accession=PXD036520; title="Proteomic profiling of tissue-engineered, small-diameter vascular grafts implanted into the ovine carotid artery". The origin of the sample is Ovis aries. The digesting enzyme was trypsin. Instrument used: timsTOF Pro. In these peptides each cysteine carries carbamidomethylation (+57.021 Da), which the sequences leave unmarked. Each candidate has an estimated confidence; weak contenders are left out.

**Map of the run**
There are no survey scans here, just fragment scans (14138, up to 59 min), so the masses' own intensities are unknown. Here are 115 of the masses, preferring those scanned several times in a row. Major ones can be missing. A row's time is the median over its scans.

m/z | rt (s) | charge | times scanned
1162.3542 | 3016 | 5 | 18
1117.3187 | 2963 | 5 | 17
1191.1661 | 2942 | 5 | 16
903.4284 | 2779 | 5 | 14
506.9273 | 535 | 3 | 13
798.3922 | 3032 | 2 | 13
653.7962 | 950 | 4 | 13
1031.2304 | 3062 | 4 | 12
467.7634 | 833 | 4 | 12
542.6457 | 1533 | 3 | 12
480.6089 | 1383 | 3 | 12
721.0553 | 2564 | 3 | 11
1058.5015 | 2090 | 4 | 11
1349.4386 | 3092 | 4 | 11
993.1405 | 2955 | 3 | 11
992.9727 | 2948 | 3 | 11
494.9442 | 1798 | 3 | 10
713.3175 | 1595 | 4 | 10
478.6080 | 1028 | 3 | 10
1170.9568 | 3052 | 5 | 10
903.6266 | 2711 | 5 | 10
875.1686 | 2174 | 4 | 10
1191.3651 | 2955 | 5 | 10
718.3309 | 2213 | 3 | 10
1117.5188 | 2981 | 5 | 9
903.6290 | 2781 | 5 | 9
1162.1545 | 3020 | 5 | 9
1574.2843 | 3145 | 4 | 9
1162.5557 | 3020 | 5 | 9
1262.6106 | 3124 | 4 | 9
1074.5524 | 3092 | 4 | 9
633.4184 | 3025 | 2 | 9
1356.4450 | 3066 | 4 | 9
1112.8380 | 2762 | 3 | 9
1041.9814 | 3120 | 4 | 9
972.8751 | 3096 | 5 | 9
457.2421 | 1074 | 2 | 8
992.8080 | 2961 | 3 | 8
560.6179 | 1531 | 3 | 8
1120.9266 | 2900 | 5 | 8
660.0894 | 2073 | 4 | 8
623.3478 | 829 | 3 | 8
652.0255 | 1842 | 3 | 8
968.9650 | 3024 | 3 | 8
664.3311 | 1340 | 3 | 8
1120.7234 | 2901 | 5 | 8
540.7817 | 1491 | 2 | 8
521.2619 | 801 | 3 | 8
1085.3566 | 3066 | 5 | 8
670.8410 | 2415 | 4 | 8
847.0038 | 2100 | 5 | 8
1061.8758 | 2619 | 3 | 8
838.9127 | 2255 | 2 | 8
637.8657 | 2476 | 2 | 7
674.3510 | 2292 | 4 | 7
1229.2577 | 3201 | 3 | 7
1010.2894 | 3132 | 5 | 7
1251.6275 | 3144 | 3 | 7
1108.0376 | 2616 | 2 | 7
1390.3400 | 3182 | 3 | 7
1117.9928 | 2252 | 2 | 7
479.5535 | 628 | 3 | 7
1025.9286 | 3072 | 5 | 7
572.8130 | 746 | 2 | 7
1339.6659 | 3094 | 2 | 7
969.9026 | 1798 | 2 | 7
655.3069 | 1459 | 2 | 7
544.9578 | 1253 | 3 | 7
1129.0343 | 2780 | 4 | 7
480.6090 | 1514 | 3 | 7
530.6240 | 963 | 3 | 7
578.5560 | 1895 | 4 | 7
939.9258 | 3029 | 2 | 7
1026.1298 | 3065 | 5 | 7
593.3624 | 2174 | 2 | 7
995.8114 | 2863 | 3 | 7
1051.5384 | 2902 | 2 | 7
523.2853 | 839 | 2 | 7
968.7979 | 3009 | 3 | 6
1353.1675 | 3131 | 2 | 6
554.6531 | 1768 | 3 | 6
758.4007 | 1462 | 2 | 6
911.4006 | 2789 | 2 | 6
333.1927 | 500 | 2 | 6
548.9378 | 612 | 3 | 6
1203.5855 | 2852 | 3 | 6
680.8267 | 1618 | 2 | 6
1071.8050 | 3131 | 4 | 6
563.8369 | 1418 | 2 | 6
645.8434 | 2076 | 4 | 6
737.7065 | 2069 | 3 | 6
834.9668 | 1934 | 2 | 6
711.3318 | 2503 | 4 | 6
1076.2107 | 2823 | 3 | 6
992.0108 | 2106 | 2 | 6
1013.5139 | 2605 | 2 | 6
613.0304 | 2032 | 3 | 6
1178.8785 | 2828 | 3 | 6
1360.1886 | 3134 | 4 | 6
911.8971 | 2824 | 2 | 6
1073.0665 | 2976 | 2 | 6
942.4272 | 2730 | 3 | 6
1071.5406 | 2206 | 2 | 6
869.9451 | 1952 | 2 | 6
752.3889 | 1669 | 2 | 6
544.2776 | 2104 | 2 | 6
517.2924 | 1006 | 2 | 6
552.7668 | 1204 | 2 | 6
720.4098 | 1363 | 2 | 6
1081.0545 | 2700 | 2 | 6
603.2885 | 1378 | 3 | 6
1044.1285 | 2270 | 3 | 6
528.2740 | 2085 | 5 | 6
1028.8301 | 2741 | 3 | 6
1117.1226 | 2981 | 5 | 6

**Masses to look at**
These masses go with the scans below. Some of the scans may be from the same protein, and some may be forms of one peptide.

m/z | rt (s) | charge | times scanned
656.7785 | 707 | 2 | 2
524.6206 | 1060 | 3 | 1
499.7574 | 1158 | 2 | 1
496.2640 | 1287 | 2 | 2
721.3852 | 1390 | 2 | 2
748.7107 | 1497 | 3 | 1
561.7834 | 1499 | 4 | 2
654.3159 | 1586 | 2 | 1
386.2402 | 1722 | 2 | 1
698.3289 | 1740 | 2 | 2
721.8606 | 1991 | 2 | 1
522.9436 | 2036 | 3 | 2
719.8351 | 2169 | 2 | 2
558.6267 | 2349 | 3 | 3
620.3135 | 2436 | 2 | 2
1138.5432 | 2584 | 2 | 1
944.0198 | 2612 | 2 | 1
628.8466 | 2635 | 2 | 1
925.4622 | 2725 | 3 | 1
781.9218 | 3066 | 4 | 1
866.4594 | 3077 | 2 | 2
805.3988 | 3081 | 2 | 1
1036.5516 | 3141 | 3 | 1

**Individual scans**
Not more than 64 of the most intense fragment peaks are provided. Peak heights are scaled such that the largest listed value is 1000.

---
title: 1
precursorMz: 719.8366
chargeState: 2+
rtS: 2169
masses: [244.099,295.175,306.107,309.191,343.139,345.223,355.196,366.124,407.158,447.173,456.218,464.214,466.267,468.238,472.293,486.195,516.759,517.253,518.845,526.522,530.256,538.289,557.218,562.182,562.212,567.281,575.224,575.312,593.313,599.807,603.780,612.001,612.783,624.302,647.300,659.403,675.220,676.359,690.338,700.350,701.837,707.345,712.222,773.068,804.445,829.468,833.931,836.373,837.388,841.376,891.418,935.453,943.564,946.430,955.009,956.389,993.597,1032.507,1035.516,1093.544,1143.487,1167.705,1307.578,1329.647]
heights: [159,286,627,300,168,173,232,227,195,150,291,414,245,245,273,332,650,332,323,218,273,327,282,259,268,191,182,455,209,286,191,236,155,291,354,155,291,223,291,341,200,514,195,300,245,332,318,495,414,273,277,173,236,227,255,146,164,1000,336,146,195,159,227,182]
Peak assignments:
1032.507  y9
516.759  y9(2+)
306.107  b2
575.312  y5
486.195  b4-H2O
468.238  y8(2+)
676.359  y6
407.158  b3
567.281  y10(2+)
345.223  y3
935.453  y8
Hits:
* (carb)-DFTPVCTTELGR (prob. 0.85)
Source protein: Peroxiredoxin-6 (Prdx6, M4T8F1)

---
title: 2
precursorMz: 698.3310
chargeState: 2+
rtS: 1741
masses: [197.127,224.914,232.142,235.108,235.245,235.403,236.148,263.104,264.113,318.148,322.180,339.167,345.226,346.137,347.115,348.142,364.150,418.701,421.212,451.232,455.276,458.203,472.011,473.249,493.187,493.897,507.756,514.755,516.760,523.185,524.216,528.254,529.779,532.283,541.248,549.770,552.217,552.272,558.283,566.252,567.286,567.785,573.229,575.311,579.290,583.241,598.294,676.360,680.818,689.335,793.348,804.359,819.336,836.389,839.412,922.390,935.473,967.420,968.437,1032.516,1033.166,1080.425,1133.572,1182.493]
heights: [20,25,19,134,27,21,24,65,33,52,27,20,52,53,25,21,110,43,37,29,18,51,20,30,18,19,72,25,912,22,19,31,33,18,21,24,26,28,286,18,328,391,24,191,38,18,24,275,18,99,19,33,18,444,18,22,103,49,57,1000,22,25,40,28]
Compared with scan 1, this peptide measures about 43.01 Da lighter. The peaks in common include that scan's y3, y5, y6, y8, y9, y9(2+) and y10(2+). Moved by the same mass: scan 1's b3 to 364.150.
Peak assignments:
1032.516  y9
516.760  y9(2+)
836.389  y7
567.785  y10(2+)+i
567.286  y10(2+)
558.283  y5-NH3
676.360  y6
575.311  y5
235.108  a2
364.150  b3
935.473  y8
689.335  precursor-H2O(2+)
507.756  y9-H2O(2+)
263.104  b2
346.137  b3-H2O
345.226  y3
418.701  y7(2+)
1133.572  y10
922.390  b8
197.127  PV internal
232.142  y2
Hits:
* DFTPVCTTELGR (prob. 0.99)
Source protein: Peroxiredoxin-6 (Prdx6, M4T8F1)

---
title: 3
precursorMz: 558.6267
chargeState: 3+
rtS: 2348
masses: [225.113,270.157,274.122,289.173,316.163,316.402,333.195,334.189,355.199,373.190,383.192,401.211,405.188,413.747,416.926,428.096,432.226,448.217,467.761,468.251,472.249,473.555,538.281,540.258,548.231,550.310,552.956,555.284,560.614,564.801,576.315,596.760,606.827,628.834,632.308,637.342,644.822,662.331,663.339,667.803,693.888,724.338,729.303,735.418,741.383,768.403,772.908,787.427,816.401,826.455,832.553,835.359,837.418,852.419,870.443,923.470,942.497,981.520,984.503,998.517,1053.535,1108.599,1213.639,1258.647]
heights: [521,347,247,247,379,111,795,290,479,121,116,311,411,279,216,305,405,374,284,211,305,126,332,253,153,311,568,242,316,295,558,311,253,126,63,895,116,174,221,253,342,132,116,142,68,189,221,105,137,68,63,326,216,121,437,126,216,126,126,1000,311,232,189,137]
Peak assignments:
998.517  y7
637.342  y9(2+)
333.195  y2
552.956  precursor-NH3(3+)
576.315  y4
870.443  y6
316.163  y2-NH3
448.217  y3
693.888  y10(2+)
401.211  b4
555.284  y8-NH3(2+)
1108.599  y8-H2O
772.908  y12(2+)
662.331  b11-H2O(2+)
628.834  y9-NH3(2+)
383.192  b4-H2O
Hits:
* ESAIFKQFFKDWK (prob. 0.99)
Source protein: Capping actin protein, gelsolin like (CAPG, A0AC11ECV7)

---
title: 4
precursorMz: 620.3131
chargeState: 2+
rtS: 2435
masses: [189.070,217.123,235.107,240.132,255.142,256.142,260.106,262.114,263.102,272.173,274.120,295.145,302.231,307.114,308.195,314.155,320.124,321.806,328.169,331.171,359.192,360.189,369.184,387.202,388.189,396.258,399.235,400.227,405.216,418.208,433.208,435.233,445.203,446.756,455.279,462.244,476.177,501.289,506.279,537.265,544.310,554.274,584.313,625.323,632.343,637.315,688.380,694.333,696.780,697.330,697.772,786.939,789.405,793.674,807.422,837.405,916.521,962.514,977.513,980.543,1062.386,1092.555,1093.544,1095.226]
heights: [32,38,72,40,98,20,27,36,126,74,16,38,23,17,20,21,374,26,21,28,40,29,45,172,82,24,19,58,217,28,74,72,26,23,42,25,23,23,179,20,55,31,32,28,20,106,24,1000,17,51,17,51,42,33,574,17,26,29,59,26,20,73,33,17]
Peak assignments:
694.333  y6
807.422  y7
320.124  b3
405.216  a4
506.279  y4
263.102  b2
637.315  y5
255.142  y2-NH3
272.173  y2
433.208  b4
1092.555  y10
435.233  y3
235.107  a2
977.513  y9
189.070  GM internal
418.208  y3-NH3
260.106  GMA internal
Hits:
* FDGILGMAYPR (prob. 0.99)
Source protein: Cathepsin D (CTSD, A0AC11BC28)

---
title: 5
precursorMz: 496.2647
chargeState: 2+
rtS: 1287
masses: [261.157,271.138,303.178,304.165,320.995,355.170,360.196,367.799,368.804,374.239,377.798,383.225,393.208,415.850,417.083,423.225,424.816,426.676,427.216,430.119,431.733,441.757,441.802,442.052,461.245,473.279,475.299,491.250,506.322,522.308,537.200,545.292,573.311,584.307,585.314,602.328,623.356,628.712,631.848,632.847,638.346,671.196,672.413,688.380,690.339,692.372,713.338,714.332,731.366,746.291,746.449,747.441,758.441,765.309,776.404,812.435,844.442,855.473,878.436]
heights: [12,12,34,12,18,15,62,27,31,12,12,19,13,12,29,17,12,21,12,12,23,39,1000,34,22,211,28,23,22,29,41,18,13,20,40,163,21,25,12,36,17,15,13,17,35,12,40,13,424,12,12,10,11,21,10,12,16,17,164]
Peak assignments:
731.366  y6
473.279  y4
878.436  y7
602.328  y5
360.196  y3
303.178  y2
584.307  y5-H2O
714.332  y6-NH3
261.157  b2
Hits:
* IFEELGQR (prob. 0.99)
Source protein: Heat shock protein 105 kDa (JEQ12_002114, A0A6P3YN82)

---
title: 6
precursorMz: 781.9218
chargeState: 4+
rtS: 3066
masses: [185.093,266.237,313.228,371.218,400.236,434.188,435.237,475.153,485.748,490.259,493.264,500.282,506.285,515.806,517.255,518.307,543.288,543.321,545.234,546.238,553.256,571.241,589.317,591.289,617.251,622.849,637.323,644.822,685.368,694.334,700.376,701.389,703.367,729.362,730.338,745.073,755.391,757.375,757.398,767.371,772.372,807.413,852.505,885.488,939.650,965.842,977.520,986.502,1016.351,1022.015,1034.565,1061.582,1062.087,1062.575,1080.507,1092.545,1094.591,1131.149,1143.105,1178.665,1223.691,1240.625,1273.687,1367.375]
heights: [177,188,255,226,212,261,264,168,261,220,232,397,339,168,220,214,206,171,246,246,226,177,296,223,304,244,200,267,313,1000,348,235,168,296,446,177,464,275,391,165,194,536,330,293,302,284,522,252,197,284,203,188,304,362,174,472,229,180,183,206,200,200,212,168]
Against scan 4, the neutral mass is about 1885.05 Da heavier. Recurring here: scan 4's y3, y5, y6, y7, y9 and y10.
Peak assignments:
694.334  y6
807.413  y7
977.520  y9
1092.545  y10
755.391  y14(2+)
730.338  b7-NH3
500.282  PGVVF internal
617.251  b6-NH3
1062.087  y20(2+)+i
729.362  b7-H2O
885.488  y16(2+)
965.842  y27(3+)
435.237  y3
986.502  b9-NH3
545.234  b5-H2O
493.264  b9-H2O(2+)
1094.591  b21-NH3(2+)
637.323  y5
1061.582  y20(2+)
Hits:
* QTFGEAIKQPGVVFIAAKFDGILGMAYPR (prob. 0.90)
Source protein: Cathepsin D (CTSD, A0AC11BC28)

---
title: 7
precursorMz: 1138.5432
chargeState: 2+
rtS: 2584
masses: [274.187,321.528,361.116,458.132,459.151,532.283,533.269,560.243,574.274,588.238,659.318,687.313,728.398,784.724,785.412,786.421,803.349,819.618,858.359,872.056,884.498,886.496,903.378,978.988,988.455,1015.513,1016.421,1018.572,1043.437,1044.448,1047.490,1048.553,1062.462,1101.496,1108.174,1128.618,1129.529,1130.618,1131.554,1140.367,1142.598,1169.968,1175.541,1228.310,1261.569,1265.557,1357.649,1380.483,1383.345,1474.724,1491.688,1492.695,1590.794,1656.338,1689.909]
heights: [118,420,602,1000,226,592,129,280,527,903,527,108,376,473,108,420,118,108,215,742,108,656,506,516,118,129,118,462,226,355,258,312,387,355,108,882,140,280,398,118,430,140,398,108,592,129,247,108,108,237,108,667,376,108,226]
Peak assignments:
588.238  b6
1128.618  y10
361.116  CEA internal
532.283  y4
1261.569  b13
659.318  a7
903.378  b9
728.398  y6
1043.437  b11-H2O
1129.529  precursor-H2O(2+)
1015.513  y9
274.187  y2
687.313  b7
785.412  y7
884.498  y8
1491.688  b15
Hits:
* GGCEAIVDTGTSLMVGPVEEVR (prob. 0.90)
Source protein: Cathepsin D (CTSD, A0AC11BC28)

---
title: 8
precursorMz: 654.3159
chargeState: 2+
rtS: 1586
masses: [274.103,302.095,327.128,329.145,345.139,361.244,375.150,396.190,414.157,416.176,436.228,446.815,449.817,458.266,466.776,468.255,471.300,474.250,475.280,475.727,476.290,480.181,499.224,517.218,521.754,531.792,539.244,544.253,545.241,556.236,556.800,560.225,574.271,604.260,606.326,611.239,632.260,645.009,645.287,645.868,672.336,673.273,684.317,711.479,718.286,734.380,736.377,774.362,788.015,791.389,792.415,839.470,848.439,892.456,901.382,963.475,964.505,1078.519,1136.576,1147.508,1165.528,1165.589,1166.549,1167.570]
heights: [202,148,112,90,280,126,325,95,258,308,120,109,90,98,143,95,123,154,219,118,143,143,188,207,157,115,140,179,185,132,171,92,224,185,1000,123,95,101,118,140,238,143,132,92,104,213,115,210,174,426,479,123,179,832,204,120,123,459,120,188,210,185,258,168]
Peak assignments:
606.326  y5
892.456  y8
1078.519  y10
375.150  SDAT internal
416.176  b4
345.139  b3
574.271  y11-H2O(2+)
475.280  y4
734.380  y6
517.218  b5
274.103  SDA internal
499.224  b5-H2O
556.236  b6-H2O
361.244  y3
963.475  y9
327.128  b3-H2O
458.266  y4-NH3
Hits:
* (carb)-VSDATGQMNLTK (prob. 0.90)
Source protein: Capping actin protein, gelsolin like (CAPG, A0AC11ECV7)

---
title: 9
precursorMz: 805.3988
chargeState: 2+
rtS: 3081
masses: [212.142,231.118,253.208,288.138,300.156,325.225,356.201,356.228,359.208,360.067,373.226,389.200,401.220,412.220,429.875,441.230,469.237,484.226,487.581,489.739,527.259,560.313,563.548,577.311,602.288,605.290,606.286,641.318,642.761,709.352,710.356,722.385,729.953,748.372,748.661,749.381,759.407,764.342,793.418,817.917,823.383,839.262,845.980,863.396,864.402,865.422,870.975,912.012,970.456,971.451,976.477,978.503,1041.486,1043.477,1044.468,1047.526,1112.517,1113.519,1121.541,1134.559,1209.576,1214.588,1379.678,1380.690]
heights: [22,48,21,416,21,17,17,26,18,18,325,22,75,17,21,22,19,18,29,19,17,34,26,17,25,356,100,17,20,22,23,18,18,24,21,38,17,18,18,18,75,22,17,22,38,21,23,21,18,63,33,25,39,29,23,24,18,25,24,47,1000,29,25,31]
Peak assignments:
1209.576  y11
288.138  b3
605.290  y11(2+)
373.226  a4
401.220  b4
823.383  y7
231.118  b2
1041.486  y9
1380.690  y13+i
1379.678  y13
970.456  y8
1112.517  y10
577.311  y5
Hits:
* MVGIPAAFDMMLTGR (prob. 0.99)
Source protein: Trifunctional enzyme subunit alpha, mitochondrial (HADHA, B6UV59)

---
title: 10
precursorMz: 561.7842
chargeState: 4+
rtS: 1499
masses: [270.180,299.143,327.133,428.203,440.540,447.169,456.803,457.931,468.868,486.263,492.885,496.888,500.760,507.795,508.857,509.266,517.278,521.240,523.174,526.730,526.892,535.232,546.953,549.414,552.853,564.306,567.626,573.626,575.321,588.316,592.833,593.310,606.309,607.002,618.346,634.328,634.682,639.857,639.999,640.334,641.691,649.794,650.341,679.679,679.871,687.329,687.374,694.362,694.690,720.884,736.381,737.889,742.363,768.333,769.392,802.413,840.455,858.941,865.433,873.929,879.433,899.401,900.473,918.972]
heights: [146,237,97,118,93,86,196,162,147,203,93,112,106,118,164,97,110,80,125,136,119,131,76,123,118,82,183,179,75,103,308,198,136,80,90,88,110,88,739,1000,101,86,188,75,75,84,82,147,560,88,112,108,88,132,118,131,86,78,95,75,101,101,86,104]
Peak assignments:
640.334  y17(3+)+i
639.999  y17(3+)
592.833  y11(2+)
299.143  a2
650.341  y12(2+)
694.362  y18(3+)
270.180  VGL internal
606.309  y16(3+)
517.278  y5
327.133  b2
900.473  y16-NH3(2+)
687.374  y7
Hits:
* YYTVFDRDQNRVGLAEAAR (prob. 0.90)
Source protein: Cathepsin D (CTSD, A0AC11BC28)

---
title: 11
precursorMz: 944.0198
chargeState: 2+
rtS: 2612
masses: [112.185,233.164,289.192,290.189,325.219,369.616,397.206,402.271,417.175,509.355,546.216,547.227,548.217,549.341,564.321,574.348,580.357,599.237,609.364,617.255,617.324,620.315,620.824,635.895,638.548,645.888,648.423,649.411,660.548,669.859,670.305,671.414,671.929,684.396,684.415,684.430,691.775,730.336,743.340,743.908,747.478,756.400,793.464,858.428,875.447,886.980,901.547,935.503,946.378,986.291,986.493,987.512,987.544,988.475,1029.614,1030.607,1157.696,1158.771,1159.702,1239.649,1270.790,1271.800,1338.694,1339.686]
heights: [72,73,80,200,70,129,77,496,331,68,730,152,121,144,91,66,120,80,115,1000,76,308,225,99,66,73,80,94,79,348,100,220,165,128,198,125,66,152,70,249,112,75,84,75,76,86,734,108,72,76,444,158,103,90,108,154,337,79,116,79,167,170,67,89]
Peak assignments:
617.255  b6
901.547  y9
546.216  b5
402.271  y4
986.493  b9
669.859  b13(2+)
1157.696  y11
417.175  b4
620.315  b12(2+)
671.414  y13(2+)
1271.800  y12+i
1270.790  y12
730.336  b7
549.341  y5
747.478  y7
935.503  precursor-NH3(2+)
1029.614  y10
635.895  y12(2+)
289.192  y3
599.237  b6-H2O
1239.649  b12
858.428  b8
1338.694  b13
Hits:
* (pyro)-QTFGEAIKQPGVVFIAAK (prob. 0.99)
Source protein: Cathepsin D (CTSD, A0AC11BC28)

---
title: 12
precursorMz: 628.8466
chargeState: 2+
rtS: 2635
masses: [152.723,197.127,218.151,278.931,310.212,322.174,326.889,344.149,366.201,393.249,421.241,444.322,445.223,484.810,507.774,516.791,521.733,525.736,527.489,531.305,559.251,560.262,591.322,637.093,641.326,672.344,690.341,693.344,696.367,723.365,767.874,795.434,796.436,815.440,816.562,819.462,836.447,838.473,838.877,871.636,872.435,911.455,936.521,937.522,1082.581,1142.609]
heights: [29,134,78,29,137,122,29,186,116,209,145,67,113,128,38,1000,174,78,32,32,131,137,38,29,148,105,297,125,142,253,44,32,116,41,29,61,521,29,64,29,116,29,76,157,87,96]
Peak assignments:
516.791  y9(2+)
836.447  y7
723.365  y6
393.249  a4
421.241  b4
310.212  LPV internal
197.127  a2
322.174  b3
218.151  y2
591.322  y5-NH3
911.455  b8
Hits:
* (pyro)-QLPVLDDFKAK (prob. 0.98)
Source protein: Serpin family D member 1 (SERPIND1, A0AC11CQF9)

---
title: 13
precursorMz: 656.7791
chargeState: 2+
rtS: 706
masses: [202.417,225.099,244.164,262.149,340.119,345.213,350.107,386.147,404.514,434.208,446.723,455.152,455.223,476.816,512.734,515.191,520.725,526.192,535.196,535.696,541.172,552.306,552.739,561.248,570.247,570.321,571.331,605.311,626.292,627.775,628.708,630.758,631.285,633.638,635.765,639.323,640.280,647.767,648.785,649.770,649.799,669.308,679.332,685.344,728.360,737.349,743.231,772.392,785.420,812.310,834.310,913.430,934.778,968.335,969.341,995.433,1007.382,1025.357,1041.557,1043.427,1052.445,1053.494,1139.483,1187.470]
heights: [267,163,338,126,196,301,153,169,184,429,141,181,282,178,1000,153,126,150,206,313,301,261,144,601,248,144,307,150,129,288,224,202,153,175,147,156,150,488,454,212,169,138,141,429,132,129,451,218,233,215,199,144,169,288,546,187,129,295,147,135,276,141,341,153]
Peak assignments:
512.734  y9(2+)
561.248  y10-H2O(2+)
647.767  precursor-H2O(2+)
743.231  b6
1139.483  y10
244.164  y2
345.213  y3
541.172  b4
968.335  b8
455.223  y8(2+)
552.306  y5-H2O
570.247  y10(2+)
772.392  y7
535.196  b9(2+)
455.152  DHDS internal
526.192  b9-H2O(2+)
570.321  y5
Hits:
* (ac)-MDDHDSPQTPK (prob. 0.98)
Source protein: Phosphofructokinase, platelet (PFKP, A0AC11B8M6)

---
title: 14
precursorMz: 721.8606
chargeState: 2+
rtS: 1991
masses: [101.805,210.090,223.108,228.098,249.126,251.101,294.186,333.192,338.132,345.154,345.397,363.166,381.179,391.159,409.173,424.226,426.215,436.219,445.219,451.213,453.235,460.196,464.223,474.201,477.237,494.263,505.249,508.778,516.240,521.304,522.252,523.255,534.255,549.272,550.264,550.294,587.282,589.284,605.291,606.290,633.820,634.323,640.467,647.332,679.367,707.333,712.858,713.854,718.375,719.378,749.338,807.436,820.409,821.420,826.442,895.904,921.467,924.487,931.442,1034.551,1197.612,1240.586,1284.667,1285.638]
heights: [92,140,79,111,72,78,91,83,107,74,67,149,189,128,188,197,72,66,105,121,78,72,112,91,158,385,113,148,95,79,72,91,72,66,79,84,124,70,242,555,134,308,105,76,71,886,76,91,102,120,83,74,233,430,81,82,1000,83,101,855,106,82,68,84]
Peak assignments: no ion series assigned
Hits: no peptide assigned

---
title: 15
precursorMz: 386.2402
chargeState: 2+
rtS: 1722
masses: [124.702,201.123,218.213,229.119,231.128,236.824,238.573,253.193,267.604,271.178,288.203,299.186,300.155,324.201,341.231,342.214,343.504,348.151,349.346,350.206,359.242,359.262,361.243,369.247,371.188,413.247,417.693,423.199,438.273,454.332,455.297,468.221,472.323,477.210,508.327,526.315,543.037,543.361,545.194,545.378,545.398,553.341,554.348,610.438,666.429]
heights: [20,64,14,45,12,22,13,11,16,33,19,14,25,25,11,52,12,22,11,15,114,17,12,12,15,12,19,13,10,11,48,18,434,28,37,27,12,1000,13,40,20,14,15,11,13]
Peak assignments:
543.361  y5
472.323  y4
359.242  y3
201.123  a2
342.214  y3-NH3
455.297  y4-NH3
229.119  b2
271.178  y2-NH3
300.155  b3
288.203  y2
341.231  y3-H2O
Hits:
* DLALAIR (prob. 0.99)
Source protein: Capping actin protein, gelsolin like (CAPG, A0AC11ECV7)

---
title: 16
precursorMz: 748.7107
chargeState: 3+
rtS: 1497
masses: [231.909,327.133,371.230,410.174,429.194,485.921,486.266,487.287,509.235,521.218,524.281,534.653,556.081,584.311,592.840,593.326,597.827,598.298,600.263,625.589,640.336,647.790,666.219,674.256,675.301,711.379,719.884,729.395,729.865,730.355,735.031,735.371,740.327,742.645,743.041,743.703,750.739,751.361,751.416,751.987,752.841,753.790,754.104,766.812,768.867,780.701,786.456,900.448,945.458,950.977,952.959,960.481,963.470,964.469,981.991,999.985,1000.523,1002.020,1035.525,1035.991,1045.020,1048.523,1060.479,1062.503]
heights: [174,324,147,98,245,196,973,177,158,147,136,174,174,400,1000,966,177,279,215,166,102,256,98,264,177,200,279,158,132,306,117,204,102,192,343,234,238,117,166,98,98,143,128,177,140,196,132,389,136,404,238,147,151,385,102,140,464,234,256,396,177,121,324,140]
Peak assignments:
592.840  y11(2+)
950.977  y17-NH3(2+)
584.311  y11-NH3(2+)
900.448  y16-NH3(2+)
964.469  b16(2+)
743.041  precursor-NH3(3+)
327.133  b2
1060.479  b8
719.884  y13-NH3(2+)
1035.525  b18(2+)
509.235  b4-H2O
999.985  b17(2+)
945.458  b7
786.456  y8
410.174  b3-H2O
Hits:
* YYTVFDRDQNRVGLAEAAR (prob. 0.90)
Source protein: Cathepsin D (CTSD, A0AC11BC28)

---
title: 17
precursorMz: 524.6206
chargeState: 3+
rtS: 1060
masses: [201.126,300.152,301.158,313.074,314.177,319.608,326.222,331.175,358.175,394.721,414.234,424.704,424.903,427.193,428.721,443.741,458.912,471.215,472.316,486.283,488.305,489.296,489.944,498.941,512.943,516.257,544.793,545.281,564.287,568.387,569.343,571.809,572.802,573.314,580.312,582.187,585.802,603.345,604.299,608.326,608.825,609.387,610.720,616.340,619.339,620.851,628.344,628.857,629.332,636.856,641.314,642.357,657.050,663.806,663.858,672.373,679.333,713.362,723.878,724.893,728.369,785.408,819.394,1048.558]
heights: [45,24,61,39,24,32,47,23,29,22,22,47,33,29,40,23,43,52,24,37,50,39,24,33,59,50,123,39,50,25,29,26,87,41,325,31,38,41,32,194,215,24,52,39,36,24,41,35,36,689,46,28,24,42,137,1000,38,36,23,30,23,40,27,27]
Peak assignments:
672.373  y12(2+)
636.856  y11(2+)
580.312  y10(2+)
663.858  y12-NH3(2+)
544.793  y9(2+)
201.126  a2
628.344  y11-NH3(2+)
424.903  y11(3+)
819.394  y7
300.152  b3
Hits:
* DLALAIRDSERQGK (prob. 0.90)
Source protein: Capping actin protein, gelsolin like (CAPG, A0AC11ECV7)

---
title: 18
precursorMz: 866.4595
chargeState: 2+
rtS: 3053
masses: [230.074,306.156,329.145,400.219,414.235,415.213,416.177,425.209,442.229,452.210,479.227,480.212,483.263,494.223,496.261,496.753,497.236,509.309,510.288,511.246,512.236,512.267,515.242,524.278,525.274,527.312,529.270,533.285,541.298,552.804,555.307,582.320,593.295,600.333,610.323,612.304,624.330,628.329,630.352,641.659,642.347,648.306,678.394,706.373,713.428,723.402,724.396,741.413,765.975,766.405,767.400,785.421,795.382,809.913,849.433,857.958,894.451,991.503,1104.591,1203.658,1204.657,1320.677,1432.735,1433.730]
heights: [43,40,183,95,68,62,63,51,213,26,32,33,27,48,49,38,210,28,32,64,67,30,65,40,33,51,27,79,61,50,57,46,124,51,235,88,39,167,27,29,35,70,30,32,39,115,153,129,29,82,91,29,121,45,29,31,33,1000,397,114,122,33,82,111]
Peak assignments:
991.503  y8
1104.591  y9
610.323  b6-H2O
442.229  NN(deam)VL internal
329.145  VNN(deam) internal
628.329  b6
724.396  b7-NH3
741.413  b7
1204.657  y10+i
795.382  y6
723.402  b7-H2O
1203.658  y10
1433.730  y12+i
1432.735  y12
766.405  y13(2+)
533.285  y4
648.306  y5
414.235  b4
512.236  b5-NH3
511.246  b5-H2O
416.177  SVNN(deam) internal
600.333  a6
552.804  y9(2+)
496.261  y8(2+)
809.913  y14(2+)
306.156  y2
894.451  y7
857.958  precursor-NH3(2+)
529.270  b5
Hits:
* ISVNN(deam)VLPVFDNLMR (prob. 0.60)
* ISVN(deam)NVLPVFDNLMR (prob. 0.35)
The peaks do not settle the modification site.
Source protein: Cathepsin D (CTSD, A0AC11BC28)

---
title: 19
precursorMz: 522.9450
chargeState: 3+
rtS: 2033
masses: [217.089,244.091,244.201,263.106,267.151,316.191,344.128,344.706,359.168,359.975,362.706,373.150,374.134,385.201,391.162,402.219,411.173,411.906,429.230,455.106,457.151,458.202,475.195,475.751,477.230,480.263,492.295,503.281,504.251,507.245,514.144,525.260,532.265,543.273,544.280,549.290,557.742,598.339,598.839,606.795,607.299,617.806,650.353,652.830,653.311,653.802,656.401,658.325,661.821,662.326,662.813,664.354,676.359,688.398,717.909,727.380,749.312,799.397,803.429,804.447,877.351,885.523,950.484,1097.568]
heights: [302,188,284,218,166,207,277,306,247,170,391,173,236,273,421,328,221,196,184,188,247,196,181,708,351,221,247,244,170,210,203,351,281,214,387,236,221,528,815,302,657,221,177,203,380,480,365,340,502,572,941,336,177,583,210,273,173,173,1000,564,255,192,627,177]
Peak assignments:
803.429  y7
475.751  y8(2+)
950.484  y8
662.326  y11-NH3(2+)
661.821  y11-H2O(2+)
402.219  y7(2+)
606.795  y10(2+)
727.380  y12(2+)
549.290  y9(2+)
1097.568  y9
Hits:
* LLQDFFSGKELNR (prob. 0.90)
Source protein: a variant or close relative of CXADR-like membrane protein (JEQ12_006026, A0A835ZSZ7)

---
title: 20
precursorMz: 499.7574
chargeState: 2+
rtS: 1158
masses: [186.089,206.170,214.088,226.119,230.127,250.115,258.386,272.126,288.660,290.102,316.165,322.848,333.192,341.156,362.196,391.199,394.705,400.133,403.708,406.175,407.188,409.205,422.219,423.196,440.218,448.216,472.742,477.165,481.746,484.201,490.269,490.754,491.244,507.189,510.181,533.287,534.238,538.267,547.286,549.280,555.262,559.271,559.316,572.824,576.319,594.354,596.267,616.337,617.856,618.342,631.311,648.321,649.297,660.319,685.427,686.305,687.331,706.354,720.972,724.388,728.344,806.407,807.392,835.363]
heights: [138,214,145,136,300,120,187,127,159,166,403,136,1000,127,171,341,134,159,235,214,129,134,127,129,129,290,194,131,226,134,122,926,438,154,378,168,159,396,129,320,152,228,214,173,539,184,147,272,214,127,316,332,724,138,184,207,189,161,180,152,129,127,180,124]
Compared with scan 3, this peptide measures about 675.36 Da lighter. The peaks in common include that scan's y2, y3 and y4.
Peak assignments:
333.192  y2
490.754  precursor-H2O(2+)
649.297  b5-NH3
576.319  y4
491.244  precursor-NH3(2+)
316.165  y2-NH3
538.267  FFKD internal
391.199  FKD internal
648.321  b5-H2O
448.216  y3
406.175  b3-NH3
362.196  y5(2+)
533.287  b4-H2O
706.354  y5-NH3
288.660  y4(2+)
423.196  b3
835.363  b6-NH3
Hits:
* QFFKDWK (prob. 0.90)
Source protein: Capping actin protein, gelsolin like (CAPG, A0AC11ECV7)

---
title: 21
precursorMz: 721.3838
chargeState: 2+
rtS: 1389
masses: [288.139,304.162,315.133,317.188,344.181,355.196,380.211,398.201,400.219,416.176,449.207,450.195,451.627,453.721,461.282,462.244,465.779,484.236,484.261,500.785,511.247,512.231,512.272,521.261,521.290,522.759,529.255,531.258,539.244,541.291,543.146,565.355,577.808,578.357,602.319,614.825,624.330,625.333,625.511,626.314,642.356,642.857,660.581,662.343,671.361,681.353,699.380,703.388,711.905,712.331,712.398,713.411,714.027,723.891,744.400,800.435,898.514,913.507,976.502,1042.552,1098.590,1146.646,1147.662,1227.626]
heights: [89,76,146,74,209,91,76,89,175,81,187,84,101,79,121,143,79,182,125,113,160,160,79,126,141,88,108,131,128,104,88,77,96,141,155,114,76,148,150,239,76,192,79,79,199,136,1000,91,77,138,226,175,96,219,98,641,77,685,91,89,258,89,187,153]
Peak assignments:
699.380  y6
913.507  y8
800.435  y7
1098.590  y10
344.181  b3
400.219  GQLT internal
511.247  b5-H2O
512.231  b5-NH3
602.319  y5
1227.626  y11
521.290  y9(2+)
529.255  b5
541.291  y10-NH3(2+)
398.201  TPQA internal
662.343  y12-NH3(2+)
304.162  y2
624.330  b6-H2O
642.356  b6
Hits:
* TLEGQLTPQAVER (prob. 0.99)
Source protein: Serpin family D member 1 (SERPIND1, A0AC11CQF9)

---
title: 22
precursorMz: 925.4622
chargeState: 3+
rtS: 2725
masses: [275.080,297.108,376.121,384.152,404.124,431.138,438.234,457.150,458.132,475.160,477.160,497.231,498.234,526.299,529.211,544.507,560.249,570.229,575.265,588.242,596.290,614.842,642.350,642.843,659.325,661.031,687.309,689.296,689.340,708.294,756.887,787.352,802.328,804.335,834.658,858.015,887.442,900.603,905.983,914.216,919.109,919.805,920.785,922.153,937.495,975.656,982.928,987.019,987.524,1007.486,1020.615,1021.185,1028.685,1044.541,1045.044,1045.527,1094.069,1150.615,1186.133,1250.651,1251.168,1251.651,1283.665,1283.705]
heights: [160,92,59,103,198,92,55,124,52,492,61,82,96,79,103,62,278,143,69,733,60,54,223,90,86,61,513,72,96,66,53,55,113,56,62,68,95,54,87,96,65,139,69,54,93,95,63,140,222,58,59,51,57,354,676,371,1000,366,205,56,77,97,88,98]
Against scan 7, this peptide measures about 498.29 Da heavier. Shared peaks include scan 7's b6 and b7. Moved by the same mass: scan 7's y7 to 1283.705 (y11 here).
Peak assignments:
1094.069  y20(2+)
588.242  b6
1045.044  y19(2+)+i
687.309  b7
475.160  b5
1150.615  y21(2+)
1044.541  y19(2+)
560.249  a6
642.350  y11(2+)
987.524  y18(2+)+i
1186.133  y22(2+)
404.124  b4
275.080  b3
570.229  b6-H2O
987.019  y18(2+)
457.150  b5-H2O
802.328  b8
1283.705  y11
887.442  y24(3+)
1250.651  y23(2+)
Hits:
* GGCEAIVDTGTSLMVGPVEEVRELQK (prob. 0.90)
Source protein: Cathepsin D (CTSD, A0AC11BC28)

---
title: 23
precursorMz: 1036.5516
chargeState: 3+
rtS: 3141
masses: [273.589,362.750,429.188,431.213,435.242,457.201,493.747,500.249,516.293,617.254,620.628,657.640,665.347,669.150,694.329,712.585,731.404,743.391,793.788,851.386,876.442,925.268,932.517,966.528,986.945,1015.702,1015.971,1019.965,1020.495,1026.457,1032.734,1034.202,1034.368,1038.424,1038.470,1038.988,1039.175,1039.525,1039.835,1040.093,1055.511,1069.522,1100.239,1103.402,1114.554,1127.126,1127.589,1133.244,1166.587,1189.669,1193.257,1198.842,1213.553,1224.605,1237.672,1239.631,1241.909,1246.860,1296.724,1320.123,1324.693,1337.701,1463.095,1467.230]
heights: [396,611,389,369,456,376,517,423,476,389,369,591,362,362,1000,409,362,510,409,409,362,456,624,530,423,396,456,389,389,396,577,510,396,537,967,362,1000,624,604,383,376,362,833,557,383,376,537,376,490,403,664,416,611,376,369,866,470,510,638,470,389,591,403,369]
Peak assignments:
694.329  y6
1239.631  b12
1337.701  y25-NH3(2+)
493.747  b9(2+)
743.391  b14(2+)
435.242  y3
1189.669  y22(2+)
617.254  b6
1237.672  y23-NH3(2+)
Hits:
* (pyro)-QTFGEAIKQPGVVFIAAKFDGILGMAYPR (prob. 0.90)
Source protein: Cathepsin D (CTSD, A0AC11BC28)

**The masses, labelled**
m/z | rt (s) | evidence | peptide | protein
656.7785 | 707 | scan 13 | (ac)-MDDHDSPQTPK | PFKP
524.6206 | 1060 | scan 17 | DLALAIRDSERQGK | CAPG
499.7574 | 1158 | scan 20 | QFFKDWK | CAPG
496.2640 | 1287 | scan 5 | IFEELGQR | Heat shock protein 105 kDa (A0A6P3YN82)
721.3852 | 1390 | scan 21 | TLEGQLTPQAVER | SERPIND1
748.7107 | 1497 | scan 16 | YYTVFDRDQNRVGLAEAAR | CTSD
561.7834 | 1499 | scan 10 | YYTVFDRDQNRVGLAEAAR | CTSD
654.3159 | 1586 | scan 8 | (carb)-VSDATGQMNLTK | CAPG
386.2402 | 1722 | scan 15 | DLALAIR | CAPG
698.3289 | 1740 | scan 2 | DFTPVCTTELGR | Prdx6
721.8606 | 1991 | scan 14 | unknown | -
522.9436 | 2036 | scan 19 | LLQDFFSGKELNR | a variant or close relative of CXADR-like membrane protein (A0A835ZSZ7)
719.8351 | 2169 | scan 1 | (carb)-DFTPVCTTELGR | Prdx6
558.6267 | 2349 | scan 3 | ESAIFKQFFKDWK | CAPG
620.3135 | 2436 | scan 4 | FDGILGMAYPR | CTSD
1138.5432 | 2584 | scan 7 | GGCEAIVDTGTSLMVGPVEEVR | CTSD
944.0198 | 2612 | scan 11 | (pyro)-QTFGEAIKQPGVVFIAAK | CTSD
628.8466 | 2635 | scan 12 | (pyro)-QLPVLDDFKAK | SERPIND1
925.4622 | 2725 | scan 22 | GGCEAIVDTGTSLMVGPVEEVRELQK | CTSD
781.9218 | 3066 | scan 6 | QTFGEAIKQPGVVFIAAKFDGILGMAYPR | CTSD
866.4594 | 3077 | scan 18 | ISVNN(deam)VLPVFDNLMR (site uncertain) | CTSD
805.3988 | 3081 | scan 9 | MVGIPAAFDMMLTGR | HADHA
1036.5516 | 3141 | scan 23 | (pyro)-QTFGEAIKQPGVVFIAAKFDGILGMAYPR | CTSD

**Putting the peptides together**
- Scans 3, 8, 15, 17 and 20: 5 peptides of Capping actin protein, gelsolin like (CAPG, A0AC11ECV7). These scans cover residues 238-251, 300-311 and 382-394 of its 394 residues.
- Scans 4, 6, 7, 10, 11, 16, 18, 22 and 23: 7 peptides of Cathepsin D (CTSD, A0AC11BC28). These scans cover residues 232-275, 343-368 and 448-466 of its 467 residues.
- Scans 12 and 21: 2 peptides of Serpin family D member 1 (SERPIND1, A0AC11CQF9). These scans cover residues 227-237 and 366-378 of its 497 residues.